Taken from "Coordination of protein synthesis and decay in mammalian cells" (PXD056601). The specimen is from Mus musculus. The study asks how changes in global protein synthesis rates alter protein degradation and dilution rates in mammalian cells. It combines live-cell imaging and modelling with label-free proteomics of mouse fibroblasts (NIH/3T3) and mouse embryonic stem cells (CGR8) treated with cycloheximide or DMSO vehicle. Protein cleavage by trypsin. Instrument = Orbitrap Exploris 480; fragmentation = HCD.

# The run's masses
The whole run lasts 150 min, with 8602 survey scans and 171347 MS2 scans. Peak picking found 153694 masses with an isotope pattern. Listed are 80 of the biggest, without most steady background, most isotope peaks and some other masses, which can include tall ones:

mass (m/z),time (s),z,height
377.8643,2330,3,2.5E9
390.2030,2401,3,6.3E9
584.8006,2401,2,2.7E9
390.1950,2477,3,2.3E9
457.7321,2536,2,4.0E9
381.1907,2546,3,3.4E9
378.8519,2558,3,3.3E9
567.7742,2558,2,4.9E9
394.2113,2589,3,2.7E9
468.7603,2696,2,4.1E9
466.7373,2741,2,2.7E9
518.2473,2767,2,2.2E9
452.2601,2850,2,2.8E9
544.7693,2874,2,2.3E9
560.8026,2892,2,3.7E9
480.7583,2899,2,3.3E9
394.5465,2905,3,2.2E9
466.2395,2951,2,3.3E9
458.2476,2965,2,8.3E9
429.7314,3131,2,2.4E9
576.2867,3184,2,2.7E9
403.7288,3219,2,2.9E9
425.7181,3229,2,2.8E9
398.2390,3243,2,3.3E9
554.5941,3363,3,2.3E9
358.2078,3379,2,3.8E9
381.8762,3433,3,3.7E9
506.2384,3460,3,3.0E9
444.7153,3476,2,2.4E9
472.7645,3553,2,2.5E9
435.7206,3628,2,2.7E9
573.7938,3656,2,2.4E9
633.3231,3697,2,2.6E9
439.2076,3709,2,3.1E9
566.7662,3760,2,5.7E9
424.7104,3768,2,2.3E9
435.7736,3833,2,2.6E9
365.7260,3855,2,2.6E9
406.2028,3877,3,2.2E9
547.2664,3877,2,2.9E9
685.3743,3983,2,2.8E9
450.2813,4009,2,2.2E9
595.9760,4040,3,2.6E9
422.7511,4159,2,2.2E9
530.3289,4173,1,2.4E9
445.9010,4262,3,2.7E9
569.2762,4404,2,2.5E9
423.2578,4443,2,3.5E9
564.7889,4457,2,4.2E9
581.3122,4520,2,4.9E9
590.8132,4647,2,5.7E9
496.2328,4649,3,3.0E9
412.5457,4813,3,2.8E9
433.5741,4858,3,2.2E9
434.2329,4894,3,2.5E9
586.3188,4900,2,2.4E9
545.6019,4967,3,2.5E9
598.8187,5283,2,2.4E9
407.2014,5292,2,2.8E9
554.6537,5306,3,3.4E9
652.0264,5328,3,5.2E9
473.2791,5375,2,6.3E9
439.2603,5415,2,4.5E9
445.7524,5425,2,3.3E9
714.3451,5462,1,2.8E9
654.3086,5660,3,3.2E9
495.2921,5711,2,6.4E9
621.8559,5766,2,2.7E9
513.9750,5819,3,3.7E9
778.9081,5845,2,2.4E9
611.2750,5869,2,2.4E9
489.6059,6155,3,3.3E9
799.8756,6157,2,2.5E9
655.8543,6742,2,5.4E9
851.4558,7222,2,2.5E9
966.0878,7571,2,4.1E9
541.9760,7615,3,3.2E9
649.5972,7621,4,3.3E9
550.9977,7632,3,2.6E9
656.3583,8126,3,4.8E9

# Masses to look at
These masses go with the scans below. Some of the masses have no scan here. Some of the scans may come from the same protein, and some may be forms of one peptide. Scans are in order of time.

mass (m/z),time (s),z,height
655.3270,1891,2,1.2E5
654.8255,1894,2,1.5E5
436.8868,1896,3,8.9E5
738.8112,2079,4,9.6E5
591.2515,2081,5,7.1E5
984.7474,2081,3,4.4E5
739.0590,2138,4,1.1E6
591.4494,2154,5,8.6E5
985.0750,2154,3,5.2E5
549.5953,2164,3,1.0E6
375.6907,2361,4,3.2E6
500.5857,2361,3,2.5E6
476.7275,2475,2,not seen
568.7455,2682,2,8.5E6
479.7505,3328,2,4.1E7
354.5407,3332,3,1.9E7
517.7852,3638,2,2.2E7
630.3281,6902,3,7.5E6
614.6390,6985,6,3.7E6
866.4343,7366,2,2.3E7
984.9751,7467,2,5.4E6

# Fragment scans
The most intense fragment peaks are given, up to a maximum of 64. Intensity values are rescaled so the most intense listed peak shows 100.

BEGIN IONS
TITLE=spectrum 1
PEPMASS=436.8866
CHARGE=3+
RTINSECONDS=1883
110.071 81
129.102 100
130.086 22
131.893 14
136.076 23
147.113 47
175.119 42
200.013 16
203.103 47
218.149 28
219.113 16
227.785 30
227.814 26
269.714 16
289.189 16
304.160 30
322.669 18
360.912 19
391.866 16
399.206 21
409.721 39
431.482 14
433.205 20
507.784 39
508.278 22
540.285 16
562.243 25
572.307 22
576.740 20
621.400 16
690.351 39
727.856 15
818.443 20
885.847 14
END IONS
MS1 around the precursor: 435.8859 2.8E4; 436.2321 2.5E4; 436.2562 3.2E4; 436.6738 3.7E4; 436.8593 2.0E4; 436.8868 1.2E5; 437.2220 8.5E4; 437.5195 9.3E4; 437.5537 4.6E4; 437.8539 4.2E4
Possible identities:
1) TEM(ox)IKKEEER 0.99
Protein: RNA polymerase-associated protein LEO1 (Leo1, Q5XJE5)
Fragment assignments:
175.119 y1+
304.160 y2+
433.205 y3+
562.243 y4+
690.351 y5+
818.443 y6+
409.721 y6++
203.103 a2+

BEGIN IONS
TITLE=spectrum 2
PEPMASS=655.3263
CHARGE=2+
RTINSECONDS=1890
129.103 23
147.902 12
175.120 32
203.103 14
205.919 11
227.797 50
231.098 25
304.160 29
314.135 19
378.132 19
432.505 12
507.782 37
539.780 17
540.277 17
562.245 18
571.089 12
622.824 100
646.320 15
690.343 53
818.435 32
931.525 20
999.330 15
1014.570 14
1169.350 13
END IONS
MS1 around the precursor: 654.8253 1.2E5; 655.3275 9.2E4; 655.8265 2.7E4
Possible identities:
1) TEM(ox)IKKEEER at M+1 0.99
Protein: RNA polymerase-associated protein LEO1 (Leo1, Q5XJE5)
Fragment assignments:
175.120 y1+
304.160 y2+
562.245 y4+
690.343 y5+
818.435 y6+
931.525 y7+
539.780 y8++
231.098 b2+
378.132 b3+
507.782 y8-CH4SO++
314.135 b3-CH4SO+
203.103 a2+
622.824 precursor-CH4SO++
540.277 y8++ isotope

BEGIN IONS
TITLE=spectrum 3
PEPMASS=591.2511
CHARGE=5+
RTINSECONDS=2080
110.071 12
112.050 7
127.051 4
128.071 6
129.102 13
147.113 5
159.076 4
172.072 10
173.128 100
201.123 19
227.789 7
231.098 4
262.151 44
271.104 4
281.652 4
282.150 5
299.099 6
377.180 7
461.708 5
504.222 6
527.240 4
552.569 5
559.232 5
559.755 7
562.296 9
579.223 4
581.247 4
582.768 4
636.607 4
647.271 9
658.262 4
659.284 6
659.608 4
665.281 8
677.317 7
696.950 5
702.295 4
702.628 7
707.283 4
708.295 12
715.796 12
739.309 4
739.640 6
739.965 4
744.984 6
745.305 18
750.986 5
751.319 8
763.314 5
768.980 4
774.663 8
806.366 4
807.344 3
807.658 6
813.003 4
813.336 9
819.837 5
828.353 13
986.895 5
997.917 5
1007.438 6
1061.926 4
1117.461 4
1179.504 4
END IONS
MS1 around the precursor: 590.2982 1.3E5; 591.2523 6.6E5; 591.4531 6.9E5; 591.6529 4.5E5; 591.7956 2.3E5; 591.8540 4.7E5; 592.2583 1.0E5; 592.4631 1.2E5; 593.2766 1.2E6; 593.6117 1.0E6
Possible identities:
1) SLNGGSDAQESNHPQHNGDSNEDGKDSR 0.99
Protein: PC4 and SFRS1-interacting protein (Psip1, Q99JF8)
Fragment assignments:
262.151 y2+
377.180 y3+
562.296 y5+
281.652 y5++
677.317 y6+
806.366 y7+
1007.438 y9+
504.222 y9++
1179.504 y11+
647.271 y12++
715.796 y13++
828.353 y15++
552.569 y15+++
665.281 y18+++
1061.926 y19++
708.295 y19+++
750.986 y20+++
774.663 y21+++
813.003 y22+++
201.123 b2+
702.295 b8+
581.247 y11-H2O++
707.283 y13-NH3++
819.837 y15-NH3++
1117.461 y20-NH3++
813.336 b9-NH3+
173.128 a2+
172.072 int(NG)
110.071 immonium H
751.319 y20+++ isotope

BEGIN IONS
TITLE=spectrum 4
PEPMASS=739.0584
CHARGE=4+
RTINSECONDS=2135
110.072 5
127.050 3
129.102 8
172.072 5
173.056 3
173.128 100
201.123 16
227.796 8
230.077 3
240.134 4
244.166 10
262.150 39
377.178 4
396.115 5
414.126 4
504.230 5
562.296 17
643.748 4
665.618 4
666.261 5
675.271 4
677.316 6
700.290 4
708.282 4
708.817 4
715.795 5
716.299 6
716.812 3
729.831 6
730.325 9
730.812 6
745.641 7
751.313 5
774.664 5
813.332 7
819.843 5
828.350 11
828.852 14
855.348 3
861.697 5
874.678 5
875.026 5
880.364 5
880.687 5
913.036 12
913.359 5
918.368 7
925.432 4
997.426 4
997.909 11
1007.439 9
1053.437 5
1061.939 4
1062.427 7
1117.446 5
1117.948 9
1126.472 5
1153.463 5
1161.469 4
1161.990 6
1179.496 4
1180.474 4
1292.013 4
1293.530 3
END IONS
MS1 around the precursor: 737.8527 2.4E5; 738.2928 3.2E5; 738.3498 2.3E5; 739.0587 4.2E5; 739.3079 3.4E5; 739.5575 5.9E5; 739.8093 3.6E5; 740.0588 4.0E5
Possible identities:
1) SLNGGSDAQ(deam)ESNHPQHNGDSNEDGKDSR 0.30
2) SLNGGSDAQESN(deam)HPQHNGDSNEDGKDSR 0.25
3) SLNGGSDAQESNHPQ(deam)HNGDSNEDGKDSR 0.20
4) SLN(deam)GGSDAQESNHPQHNGDSNEDGKDSR 0.15
Protein: PC4 and SFRS1-interacting protein (Psip1, Q99JF8)
Fragment assignments, assuming the first:
262.150 y2+
377.178 y3+
562.296 y5+
677.316 y6+
1007.439 y9+
504.230 y9++
1179.496 y11+
1293.530 y12+
715.795 y13++
828.350 y15++
997.426 y18++
1061.939 y19++
1126.472 y20++
751.313 y20+++
1161.990 y21++
813.332 y22+++
880.364 y25+++
918.368 y26+++
201.123 b2+
1161.469 b12+
819.843 y15-NH3++
1053.437 y19-NH3++
1117.446 y20-H2O++
1117.948 y20-NH3++
1153.463 y21-NH3++
173.128 a2+
172.072 int(NG)
173.056 int(GD)
110.072 immonium H
716.299 y13++ isotope
828.852 y15++ isotope

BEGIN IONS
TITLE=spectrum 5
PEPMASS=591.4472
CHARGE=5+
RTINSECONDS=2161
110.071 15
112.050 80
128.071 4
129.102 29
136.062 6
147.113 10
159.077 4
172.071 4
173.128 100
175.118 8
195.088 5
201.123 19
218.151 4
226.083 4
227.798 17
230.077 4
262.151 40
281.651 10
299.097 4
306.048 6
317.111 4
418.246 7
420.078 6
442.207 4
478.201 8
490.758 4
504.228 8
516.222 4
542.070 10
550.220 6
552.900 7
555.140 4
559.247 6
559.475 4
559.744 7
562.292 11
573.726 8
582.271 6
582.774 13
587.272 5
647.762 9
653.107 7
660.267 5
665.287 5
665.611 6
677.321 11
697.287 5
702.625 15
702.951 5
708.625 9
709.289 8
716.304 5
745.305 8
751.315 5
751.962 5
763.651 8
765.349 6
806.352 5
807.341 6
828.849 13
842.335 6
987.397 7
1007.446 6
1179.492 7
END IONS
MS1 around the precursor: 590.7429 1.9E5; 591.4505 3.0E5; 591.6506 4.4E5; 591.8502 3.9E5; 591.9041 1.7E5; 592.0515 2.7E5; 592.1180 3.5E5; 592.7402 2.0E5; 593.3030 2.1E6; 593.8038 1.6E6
Against scan 3, the neutral mass is about 0.98 Da heavier. Shared peaks include that scan's y2+, y5+, y5++, y6+, y7+, y9+, y9++ and y11+. Shifted by that mass, divided by the ion's charge: that scan's y12++ to 647.762, y15++ to 828.849, y15+++ to 552.900, y18+++ to 665.611, y19+++ to 708.625.
Possible identities:
1) SLNGGSDAQESNHPQHN(deam)GDSNEDGKDSR 0.95
Protein: PC4 and SFRS1-interacting protein (Psip1, Q99JF8)
Fragment assignments:
175.118 y1+
262.151 y2+
562.292 y5+
281.651 y5++
677.321 y6+
806.352 y7+
1007.446 y9+
504.228 y9++
1179.492 y11+
647.762 y12++
716.304 y13++
828.849 y15++
552.900 y15+++
665.611 y18+++
708.625 y19+++
751.315 y20+++
842.335 y23+++
201.123 b2+
173.128 a2+
172.071 int(NG)
299.097 int(DSN-H2O)
317.111 int(DSN)
478.201 int(PQHN(deam))
110.071 immonium H

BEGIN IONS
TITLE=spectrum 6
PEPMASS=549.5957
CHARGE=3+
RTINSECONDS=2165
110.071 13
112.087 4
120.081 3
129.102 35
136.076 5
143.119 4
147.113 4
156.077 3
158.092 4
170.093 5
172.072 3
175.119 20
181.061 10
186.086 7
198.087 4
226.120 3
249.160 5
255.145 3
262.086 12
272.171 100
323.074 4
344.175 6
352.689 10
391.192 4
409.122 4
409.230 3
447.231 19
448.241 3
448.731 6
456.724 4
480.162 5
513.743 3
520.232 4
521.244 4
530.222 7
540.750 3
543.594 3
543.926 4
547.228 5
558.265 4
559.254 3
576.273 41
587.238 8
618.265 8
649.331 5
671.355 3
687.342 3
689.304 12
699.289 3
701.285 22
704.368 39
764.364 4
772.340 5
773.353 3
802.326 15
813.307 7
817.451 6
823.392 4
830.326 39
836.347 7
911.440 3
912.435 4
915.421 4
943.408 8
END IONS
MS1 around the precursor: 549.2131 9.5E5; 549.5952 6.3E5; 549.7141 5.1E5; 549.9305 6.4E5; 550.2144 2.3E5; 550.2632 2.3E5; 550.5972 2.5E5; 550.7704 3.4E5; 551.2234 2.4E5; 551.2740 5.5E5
Possible identities:
1) RDEEGNEIKESNAR 0.99
Protein: RNA polymerase-associated protein LEO1 (Leo1, Q5XJE5)
Fragment assignments:
175.119 y1+
447.231 y4+
576.273 y5+
704.368 y6+
352.689 y6++
817.451 y7+
409.230 y7++
530.222 b4+
587.238 b5+
701.285 b6+
830.326 b7+
943.408 b8+
158.092 y1-NH3+
558.265 y5-H2O+
687.342 y6-NH3+
344.175 y6-NH3++
813.307 b7-NH3+
802.326 a7+
915.421 a8+
543.594 precursor-H2O+++
172.072 int(GN)
186.086 int(NA)
112.087 immonium R-NH3
543.926 precursor-H2O+++ isotope
Likely co-fragmented peptide: NM(ox)M(ox)AAC(cam)DPR, charge 2, m/z 549.21; its peaks: b2+ 262.086, y2+ 272.171, b3+ 409.122, y4+ 547.228, y5+ 618.265, y6+ 689.304

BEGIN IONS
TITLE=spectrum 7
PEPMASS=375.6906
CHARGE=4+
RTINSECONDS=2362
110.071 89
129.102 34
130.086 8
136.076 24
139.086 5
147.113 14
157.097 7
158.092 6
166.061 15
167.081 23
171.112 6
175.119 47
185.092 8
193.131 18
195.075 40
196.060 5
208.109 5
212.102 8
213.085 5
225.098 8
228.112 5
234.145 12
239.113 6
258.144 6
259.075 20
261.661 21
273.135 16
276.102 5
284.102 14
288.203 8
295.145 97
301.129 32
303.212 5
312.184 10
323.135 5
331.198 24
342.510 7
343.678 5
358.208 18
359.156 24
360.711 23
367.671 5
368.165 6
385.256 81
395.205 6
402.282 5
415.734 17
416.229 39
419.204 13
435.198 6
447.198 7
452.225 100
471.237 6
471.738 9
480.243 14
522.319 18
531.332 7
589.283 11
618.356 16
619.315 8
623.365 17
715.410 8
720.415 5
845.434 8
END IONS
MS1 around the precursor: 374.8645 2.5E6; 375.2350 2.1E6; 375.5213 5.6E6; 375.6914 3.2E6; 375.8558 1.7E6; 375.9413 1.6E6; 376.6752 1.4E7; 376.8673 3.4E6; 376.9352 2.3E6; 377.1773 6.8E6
Possible identities:
1) TSHLDGSSPSEVKR 0.90
Protein: Histone-lysine N-methyltransferase 2A (Kmt2a, P55200)
Fragment assignments:
175.119 y1+
303.212 y2+
402.282 y3+
618.356 y5+
715.410 y6+
358.208 y6++
158.092 y1-NH3+
385.256 y3-NH3+
193.131 y3-NH3++
359.156 int(SSPS)
110.071 immonium H

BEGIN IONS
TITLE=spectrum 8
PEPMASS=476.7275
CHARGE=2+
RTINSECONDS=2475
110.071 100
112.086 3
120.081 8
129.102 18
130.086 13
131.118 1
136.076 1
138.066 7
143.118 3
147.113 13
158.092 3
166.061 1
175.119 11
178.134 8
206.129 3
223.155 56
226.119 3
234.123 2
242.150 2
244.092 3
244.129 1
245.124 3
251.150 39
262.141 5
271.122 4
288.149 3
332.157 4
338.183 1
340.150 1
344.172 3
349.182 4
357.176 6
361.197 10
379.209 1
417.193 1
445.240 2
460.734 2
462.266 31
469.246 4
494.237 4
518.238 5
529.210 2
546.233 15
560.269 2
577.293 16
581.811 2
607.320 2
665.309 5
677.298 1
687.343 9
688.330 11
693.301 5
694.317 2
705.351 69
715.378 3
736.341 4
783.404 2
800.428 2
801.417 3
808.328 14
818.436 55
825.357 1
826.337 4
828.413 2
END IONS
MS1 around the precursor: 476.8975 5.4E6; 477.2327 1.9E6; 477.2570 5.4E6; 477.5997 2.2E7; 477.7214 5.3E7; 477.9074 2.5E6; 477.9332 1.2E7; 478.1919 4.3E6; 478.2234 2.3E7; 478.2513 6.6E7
Possible identities: not identified

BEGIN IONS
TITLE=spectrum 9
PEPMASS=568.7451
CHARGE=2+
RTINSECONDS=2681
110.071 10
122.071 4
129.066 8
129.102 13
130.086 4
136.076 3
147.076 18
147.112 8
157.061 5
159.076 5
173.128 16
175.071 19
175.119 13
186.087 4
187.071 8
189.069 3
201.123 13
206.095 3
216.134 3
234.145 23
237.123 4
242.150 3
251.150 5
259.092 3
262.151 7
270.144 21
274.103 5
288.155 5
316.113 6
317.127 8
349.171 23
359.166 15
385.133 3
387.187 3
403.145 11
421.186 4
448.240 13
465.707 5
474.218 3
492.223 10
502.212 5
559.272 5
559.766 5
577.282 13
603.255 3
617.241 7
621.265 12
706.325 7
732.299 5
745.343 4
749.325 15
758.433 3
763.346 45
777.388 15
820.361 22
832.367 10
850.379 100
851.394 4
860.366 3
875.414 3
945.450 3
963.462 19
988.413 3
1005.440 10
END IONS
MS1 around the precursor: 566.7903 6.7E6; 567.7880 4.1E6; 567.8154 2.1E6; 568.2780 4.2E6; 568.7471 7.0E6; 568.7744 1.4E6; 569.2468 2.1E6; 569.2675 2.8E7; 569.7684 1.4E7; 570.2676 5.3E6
Possible identities:
1) MGQAQEAMDR 0.99
Protein: Amyloid-beta A4 precursor protein-binding family A member 3 (Apba3, O88888)
Fragment assignments:
175.119 y1+
421.186 y3+
492.223 y4+
621.265 y5+
749.325 y6+
820.361 y7+
1005.440 y9+
189.069 b2+
317.127 b3+
603.255 y5-H2O+
732.299 y6-NH3+
465.707 y8-H2O++
988.413 y9-NH3+

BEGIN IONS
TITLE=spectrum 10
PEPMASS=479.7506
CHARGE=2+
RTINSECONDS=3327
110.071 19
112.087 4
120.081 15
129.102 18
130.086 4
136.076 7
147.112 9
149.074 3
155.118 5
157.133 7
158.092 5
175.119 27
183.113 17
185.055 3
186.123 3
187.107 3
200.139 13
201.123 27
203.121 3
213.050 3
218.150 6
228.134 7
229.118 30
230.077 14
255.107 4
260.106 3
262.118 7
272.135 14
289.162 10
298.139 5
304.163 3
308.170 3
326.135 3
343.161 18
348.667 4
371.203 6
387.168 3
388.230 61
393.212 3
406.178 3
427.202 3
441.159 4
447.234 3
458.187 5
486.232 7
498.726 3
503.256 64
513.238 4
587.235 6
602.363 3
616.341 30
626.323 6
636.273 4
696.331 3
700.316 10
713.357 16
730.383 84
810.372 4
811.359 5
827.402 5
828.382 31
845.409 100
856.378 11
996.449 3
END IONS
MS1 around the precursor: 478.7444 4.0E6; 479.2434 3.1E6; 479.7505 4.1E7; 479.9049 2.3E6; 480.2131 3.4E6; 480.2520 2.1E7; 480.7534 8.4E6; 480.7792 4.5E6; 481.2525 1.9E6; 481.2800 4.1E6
Possible identities:
1) IDNLDVNR 0.98
Protein: PC4 and SFRS1-interacting protein (Psip1, Q99JF8)
Fragment assignments:
175.119 y1+
289.162 y2+
388.230 y3+
503.256 y4+
616.341 y5+
730.383 y6+
845.409 y7+
229.118 b2+
343.161 b3+
158.092 y1-NH3+
272.135 y2-NH3+
371.203 y3-NH3+
486.232 y4-NH3+
713.357 y6-NH3+
827.402 y7-H2O+
828.382 y7-NH3+
326.135 b3-NH3+
201.123 a2+
200.139 int(NL-CO)
228.134 int(NL)
230.077 int(DN)
458.187 int(DNLD)
112.087 immonium R-NH3

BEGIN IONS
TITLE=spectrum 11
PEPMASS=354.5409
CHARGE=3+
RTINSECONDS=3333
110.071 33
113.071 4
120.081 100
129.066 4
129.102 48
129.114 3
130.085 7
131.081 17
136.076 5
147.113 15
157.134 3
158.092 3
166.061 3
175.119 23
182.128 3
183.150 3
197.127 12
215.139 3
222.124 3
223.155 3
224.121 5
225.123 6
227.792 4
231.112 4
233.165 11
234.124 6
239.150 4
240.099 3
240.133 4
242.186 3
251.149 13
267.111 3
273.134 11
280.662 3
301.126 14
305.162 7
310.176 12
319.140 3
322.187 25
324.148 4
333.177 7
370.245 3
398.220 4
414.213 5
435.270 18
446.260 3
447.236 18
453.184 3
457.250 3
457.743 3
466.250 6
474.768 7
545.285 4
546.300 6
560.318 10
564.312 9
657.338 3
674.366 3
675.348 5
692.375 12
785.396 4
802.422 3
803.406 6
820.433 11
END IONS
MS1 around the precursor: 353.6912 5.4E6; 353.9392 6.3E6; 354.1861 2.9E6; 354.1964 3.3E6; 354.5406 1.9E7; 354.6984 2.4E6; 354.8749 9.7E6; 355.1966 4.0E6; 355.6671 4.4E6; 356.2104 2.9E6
Possible identities:
1) LKQQELFR 0.99
Protein: Transcriptional coactivator YAP1 (Yap1, P46938)
Fragment assignments:
175.119 y1+
322.187 y2+
435.270 y3+
564.312 y4+
692.375 y5+
820.433 y6+
474.768 y7++
242.186 b2+
370.245 b3+
158.092 y1-NH3+
305.162 y2-NH3+
546.300 y4-H2O+
674.366 y5-H2O+
675.348 y5-NH3+
802.422 y6-H2O+
803.406 y6-NH3+
466.250 y7-NH3++
120.081 immonium F
129.114 immonium R

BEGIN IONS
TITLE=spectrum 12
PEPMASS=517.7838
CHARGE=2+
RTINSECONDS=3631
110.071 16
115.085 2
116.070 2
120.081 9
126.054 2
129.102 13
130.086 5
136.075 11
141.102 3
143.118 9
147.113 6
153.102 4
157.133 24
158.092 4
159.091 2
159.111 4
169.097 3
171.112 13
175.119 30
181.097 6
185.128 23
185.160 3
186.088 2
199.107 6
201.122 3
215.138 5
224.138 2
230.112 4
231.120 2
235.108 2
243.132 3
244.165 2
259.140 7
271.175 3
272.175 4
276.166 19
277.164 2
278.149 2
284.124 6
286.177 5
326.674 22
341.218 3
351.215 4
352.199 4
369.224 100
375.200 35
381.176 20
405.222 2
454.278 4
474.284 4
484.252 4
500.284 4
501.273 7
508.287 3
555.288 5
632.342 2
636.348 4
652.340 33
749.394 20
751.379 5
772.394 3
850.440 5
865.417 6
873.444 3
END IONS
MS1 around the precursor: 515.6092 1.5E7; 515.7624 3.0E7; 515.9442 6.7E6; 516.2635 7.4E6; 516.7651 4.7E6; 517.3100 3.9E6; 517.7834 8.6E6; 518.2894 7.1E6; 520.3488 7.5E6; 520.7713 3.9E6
Possible identities:
1) ALTPPADPPR 0.99
Protein: PDZ and LIM domain protein 7 (Pdlim7, Q3TJD7)
Fragment assignments:
175.119 y1+
272.175 y2+
369.224 y3+
484.252 y4+
555.288 y5+
278.149 y5++
652.340 y6+
326.674 y6++
749.394 y7+
375.200 y7++
850.440 y8+
185.128 b2+
286.177 b3+
158.092 y1-NH3+
351.215 y3-H2O+
352.199 y3-NH3+
157.133 a2+
141.102 int(PA-CO)
169.097 int(PA)
171.112 int(TP-CO)
181.097 int(TP-H2O)
199.107 int(TP)
215.138 int(LT)
284.124 int(PAD)
381.176 int(PPAD)

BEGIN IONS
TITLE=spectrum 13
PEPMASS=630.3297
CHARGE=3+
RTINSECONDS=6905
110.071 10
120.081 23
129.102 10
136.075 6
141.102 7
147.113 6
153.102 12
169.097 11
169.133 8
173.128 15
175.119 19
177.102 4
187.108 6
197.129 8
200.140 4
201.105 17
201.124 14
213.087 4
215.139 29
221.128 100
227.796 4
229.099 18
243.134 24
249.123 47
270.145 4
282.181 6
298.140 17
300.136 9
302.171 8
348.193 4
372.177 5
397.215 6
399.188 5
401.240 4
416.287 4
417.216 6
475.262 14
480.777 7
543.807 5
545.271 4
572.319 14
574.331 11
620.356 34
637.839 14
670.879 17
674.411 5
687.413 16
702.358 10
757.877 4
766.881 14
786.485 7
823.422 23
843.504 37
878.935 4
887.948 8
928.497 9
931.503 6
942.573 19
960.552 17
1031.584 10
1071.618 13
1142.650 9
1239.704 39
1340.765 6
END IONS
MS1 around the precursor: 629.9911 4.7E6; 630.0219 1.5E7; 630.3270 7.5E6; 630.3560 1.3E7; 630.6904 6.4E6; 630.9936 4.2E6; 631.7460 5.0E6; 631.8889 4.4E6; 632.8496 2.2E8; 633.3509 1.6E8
Possible identities:
1) IELEEMGPSLDLVMRR at M+1 0.99
Protein: Ribosome production factor 2 homolog (Rpf2, Q9JJ80)
Fragment assignments:
175.119 y1+
674.411 y5+
543.807 y9++
572.319 y10++
637.839 y11++
702.358 y12++
766.881 y13++
823.422 y14++
887.948 y15++
243.134 b2+
757.877 y13-H2O++
878.935 y15-H2O++
215.139 a2+
372.177 int(ELE)

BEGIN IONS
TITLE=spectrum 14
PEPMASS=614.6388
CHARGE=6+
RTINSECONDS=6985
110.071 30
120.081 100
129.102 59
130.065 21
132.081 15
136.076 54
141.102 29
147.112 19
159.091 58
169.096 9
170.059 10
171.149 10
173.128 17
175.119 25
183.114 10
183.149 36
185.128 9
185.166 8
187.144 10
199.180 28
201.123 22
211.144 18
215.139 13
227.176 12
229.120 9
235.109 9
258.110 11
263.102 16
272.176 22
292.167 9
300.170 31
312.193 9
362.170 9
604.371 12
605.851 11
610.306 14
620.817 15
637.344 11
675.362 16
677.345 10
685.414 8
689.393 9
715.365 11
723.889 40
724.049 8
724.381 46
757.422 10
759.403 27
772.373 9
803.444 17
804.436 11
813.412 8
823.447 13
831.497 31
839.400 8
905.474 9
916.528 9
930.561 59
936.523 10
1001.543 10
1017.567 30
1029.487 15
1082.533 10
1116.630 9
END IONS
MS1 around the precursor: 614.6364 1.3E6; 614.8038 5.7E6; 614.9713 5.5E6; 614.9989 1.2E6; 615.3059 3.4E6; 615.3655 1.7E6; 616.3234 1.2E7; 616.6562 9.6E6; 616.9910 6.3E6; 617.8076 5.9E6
Possible identities:
1) WSDGSMSLHLGNEVFDVYKAPLQGDHNHLFIR 0.90
Protein: RNA polymerase-associated protein LEO1 (Leo1, Q5XJE5)
Fragment assignments:
175.119 y1+
685.414 y5+
936.523 y7+
675.362 y11++
723.889 y12++
759.403 y13++
823.447 y14++
724.049 y18+++
610.306 y10-NH3++
715.365 y12-NH3++
362.170 int(VFD)
110.071 immonium H
120.081 immonium F
136.076 immonium Y
159.091 immonium W

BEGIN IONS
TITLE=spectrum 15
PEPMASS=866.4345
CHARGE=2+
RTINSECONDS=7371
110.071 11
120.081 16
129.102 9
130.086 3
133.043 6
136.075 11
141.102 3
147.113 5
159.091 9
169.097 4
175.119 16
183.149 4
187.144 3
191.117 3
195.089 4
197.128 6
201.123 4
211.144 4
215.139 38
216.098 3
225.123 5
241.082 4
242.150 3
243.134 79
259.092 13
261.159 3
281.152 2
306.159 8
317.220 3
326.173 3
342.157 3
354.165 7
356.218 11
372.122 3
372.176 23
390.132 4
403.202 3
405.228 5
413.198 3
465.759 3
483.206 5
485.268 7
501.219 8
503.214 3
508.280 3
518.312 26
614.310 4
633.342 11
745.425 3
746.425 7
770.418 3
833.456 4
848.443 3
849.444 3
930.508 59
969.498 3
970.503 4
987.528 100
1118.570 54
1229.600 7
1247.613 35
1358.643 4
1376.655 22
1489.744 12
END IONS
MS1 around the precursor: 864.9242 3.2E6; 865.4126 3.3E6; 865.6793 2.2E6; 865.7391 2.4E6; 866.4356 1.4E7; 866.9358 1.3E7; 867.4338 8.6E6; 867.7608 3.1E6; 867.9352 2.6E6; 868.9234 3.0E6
Possible identities:
1) IELEEMGPSLDLVMR 0.99
Protein: Ribosome production factor 2 homolog (Rpf2, Q9JJ80)
Fragment assignments:
175.119 y1+
306.159 y2+
405.228 y3+
518.312 y4+
633.342 y5+
746.425 y6+
833.456 y7+
930.508 y8+
465.759 y8++
987.528 y9+
1118.570 y10+
1247.613 y11+
1376.655 y12+
1489.744 y13+
243.134 b2+
356.218 b3+
970.503 y9-NH3+
1229.600 y11-H2O+
1358.643 y12-H2O+
225.123 b2-H2O+
215.139 a2+
201.123 int(SL)
241.082 int(EE-H2O)
259.092 int(EE)
354.165 int(ELE-H2O)
372.122 int(EEM-H2O)
372.176 int(ELE)
390.132 int(EEM)
501.219 int(ELEE)
503.214 int(LEEM)

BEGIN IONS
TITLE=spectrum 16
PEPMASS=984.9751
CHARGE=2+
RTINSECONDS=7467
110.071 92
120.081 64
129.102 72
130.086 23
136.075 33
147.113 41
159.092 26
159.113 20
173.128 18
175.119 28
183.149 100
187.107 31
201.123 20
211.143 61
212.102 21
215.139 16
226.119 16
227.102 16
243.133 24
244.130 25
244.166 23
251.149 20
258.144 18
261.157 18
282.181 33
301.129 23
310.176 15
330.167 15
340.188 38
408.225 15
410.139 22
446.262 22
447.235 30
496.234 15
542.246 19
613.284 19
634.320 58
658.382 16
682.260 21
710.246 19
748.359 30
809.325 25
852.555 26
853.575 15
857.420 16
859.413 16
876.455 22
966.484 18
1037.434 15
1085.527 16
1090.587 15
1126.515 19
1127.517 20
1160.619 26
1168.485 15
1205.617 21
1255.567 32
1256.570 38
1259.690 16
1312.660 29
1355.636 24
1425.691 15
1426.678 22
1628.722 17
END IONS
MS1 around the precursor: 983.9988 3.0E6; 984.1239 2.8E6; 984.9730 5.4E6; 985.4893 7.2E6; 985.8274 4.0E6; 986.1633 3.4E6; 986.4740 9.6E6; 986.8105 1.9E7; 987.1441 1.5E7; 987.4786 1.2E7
Possible identities:
1) MYDYHVLDMIELGIEK 0.90
Protein: Ribosome production factor 2 homolog (Rpf2, Q9JJ80)
Fragment assignments:
147.113 y1+
446.262 y4+
1160.619 y10+
1259.690 y11+
410.139 b3+
809.325 b6+
1037.434 b8+
1168.485 b9+
129.102 y1-H2O+
130.086 y1-NH3+
258.144 y2-H2O+
110.071 immonium H
136.075 immonium Y

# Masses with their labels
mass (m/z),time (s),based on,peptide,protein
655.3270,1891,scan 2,TEM(ox)IKKEEER at M+1,Leo1
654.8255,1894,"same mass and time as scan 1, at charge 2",TEM(ox)IKKEEER,Leo1
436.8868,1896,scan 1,TEM(ox)IKKEEER,Leo1
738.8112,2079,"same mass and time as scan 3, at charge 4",SLNGGSDAQESNHPQHNGDSNEDGKDSR,Psip1
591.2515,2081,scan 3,SLNGGSDAQESNHPQHNGDSNEDGKDSR,Psip1
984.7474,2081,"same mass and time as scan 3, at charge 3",SLNGGSDAQESNHPQHNGDSNEDGKDSR,Psip1
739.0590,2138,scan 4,SLNGGSDAQ(deam)ESNHPQHNGDSNEDGKDSR (site uncertain),Psip1
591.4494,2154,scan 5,SLNGGSDAQESNHPQHN(deam)GDSNEDGKDSR,Psip1
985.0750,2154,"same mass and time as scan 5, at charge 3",SLNGGSDAQESNHPQHN(deam)GDSNEDGKDSR,Psip1
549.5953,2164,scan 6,RDEEGNEIKESNAR,Leo1
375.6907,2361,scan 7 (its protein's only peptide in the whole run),TSHLDGSSPSEVKR,Kmt2a (rests on one peptide)
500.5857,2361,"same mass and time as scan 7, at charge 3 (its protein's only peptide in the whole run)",TSHLDGSSPSEVKR,Kmt2a (rests on one peptide)
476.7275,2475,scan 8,unlabelled,-
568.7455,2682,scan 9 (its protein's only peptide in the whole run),MGQAQEAMDR,Apba3 (rests on one peptide)
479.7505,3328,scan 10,IDNLDVNR,Psip1
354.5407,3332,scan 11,LKQQELFR,Yap1
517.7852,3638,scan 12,ALTPPADPPR,Pdlim7
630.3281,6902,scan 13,IELEEMGPSLDLVMRR at M+1,Rpf2
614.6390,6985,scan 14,WSDGSMSLHLGNEVFDVYKAPLQGDHNHLFIR,Leo1
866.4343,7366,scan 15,IELEEMGPSLDLVMR,Rpf2
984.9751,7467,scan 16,MYDYHVLDMIELGIEK,Rpf2

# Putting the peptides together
- Scans 1, 2, 6 and 14: 3 peptides of RNA polymerase-associated protein LEO1 (Leo1, Q5XJE5). These scans cover residues 427-440, 444-475 and 534-543 of its 667 residues.
- Scans 3, 4, 5 and 10: 2 peptides of PC4 and SFRS1-interacting protein (Psip1, Q99JF8). These scans cover residues 363-370 and 475-502 of its 528 residues.
- Scans 13, 15 and 16: 3 peptides of Ribosome production factor 2 homolog (Rpf2, Q9JJ80). These scans cover residues 108-123 and 212-227 of its 306 residues.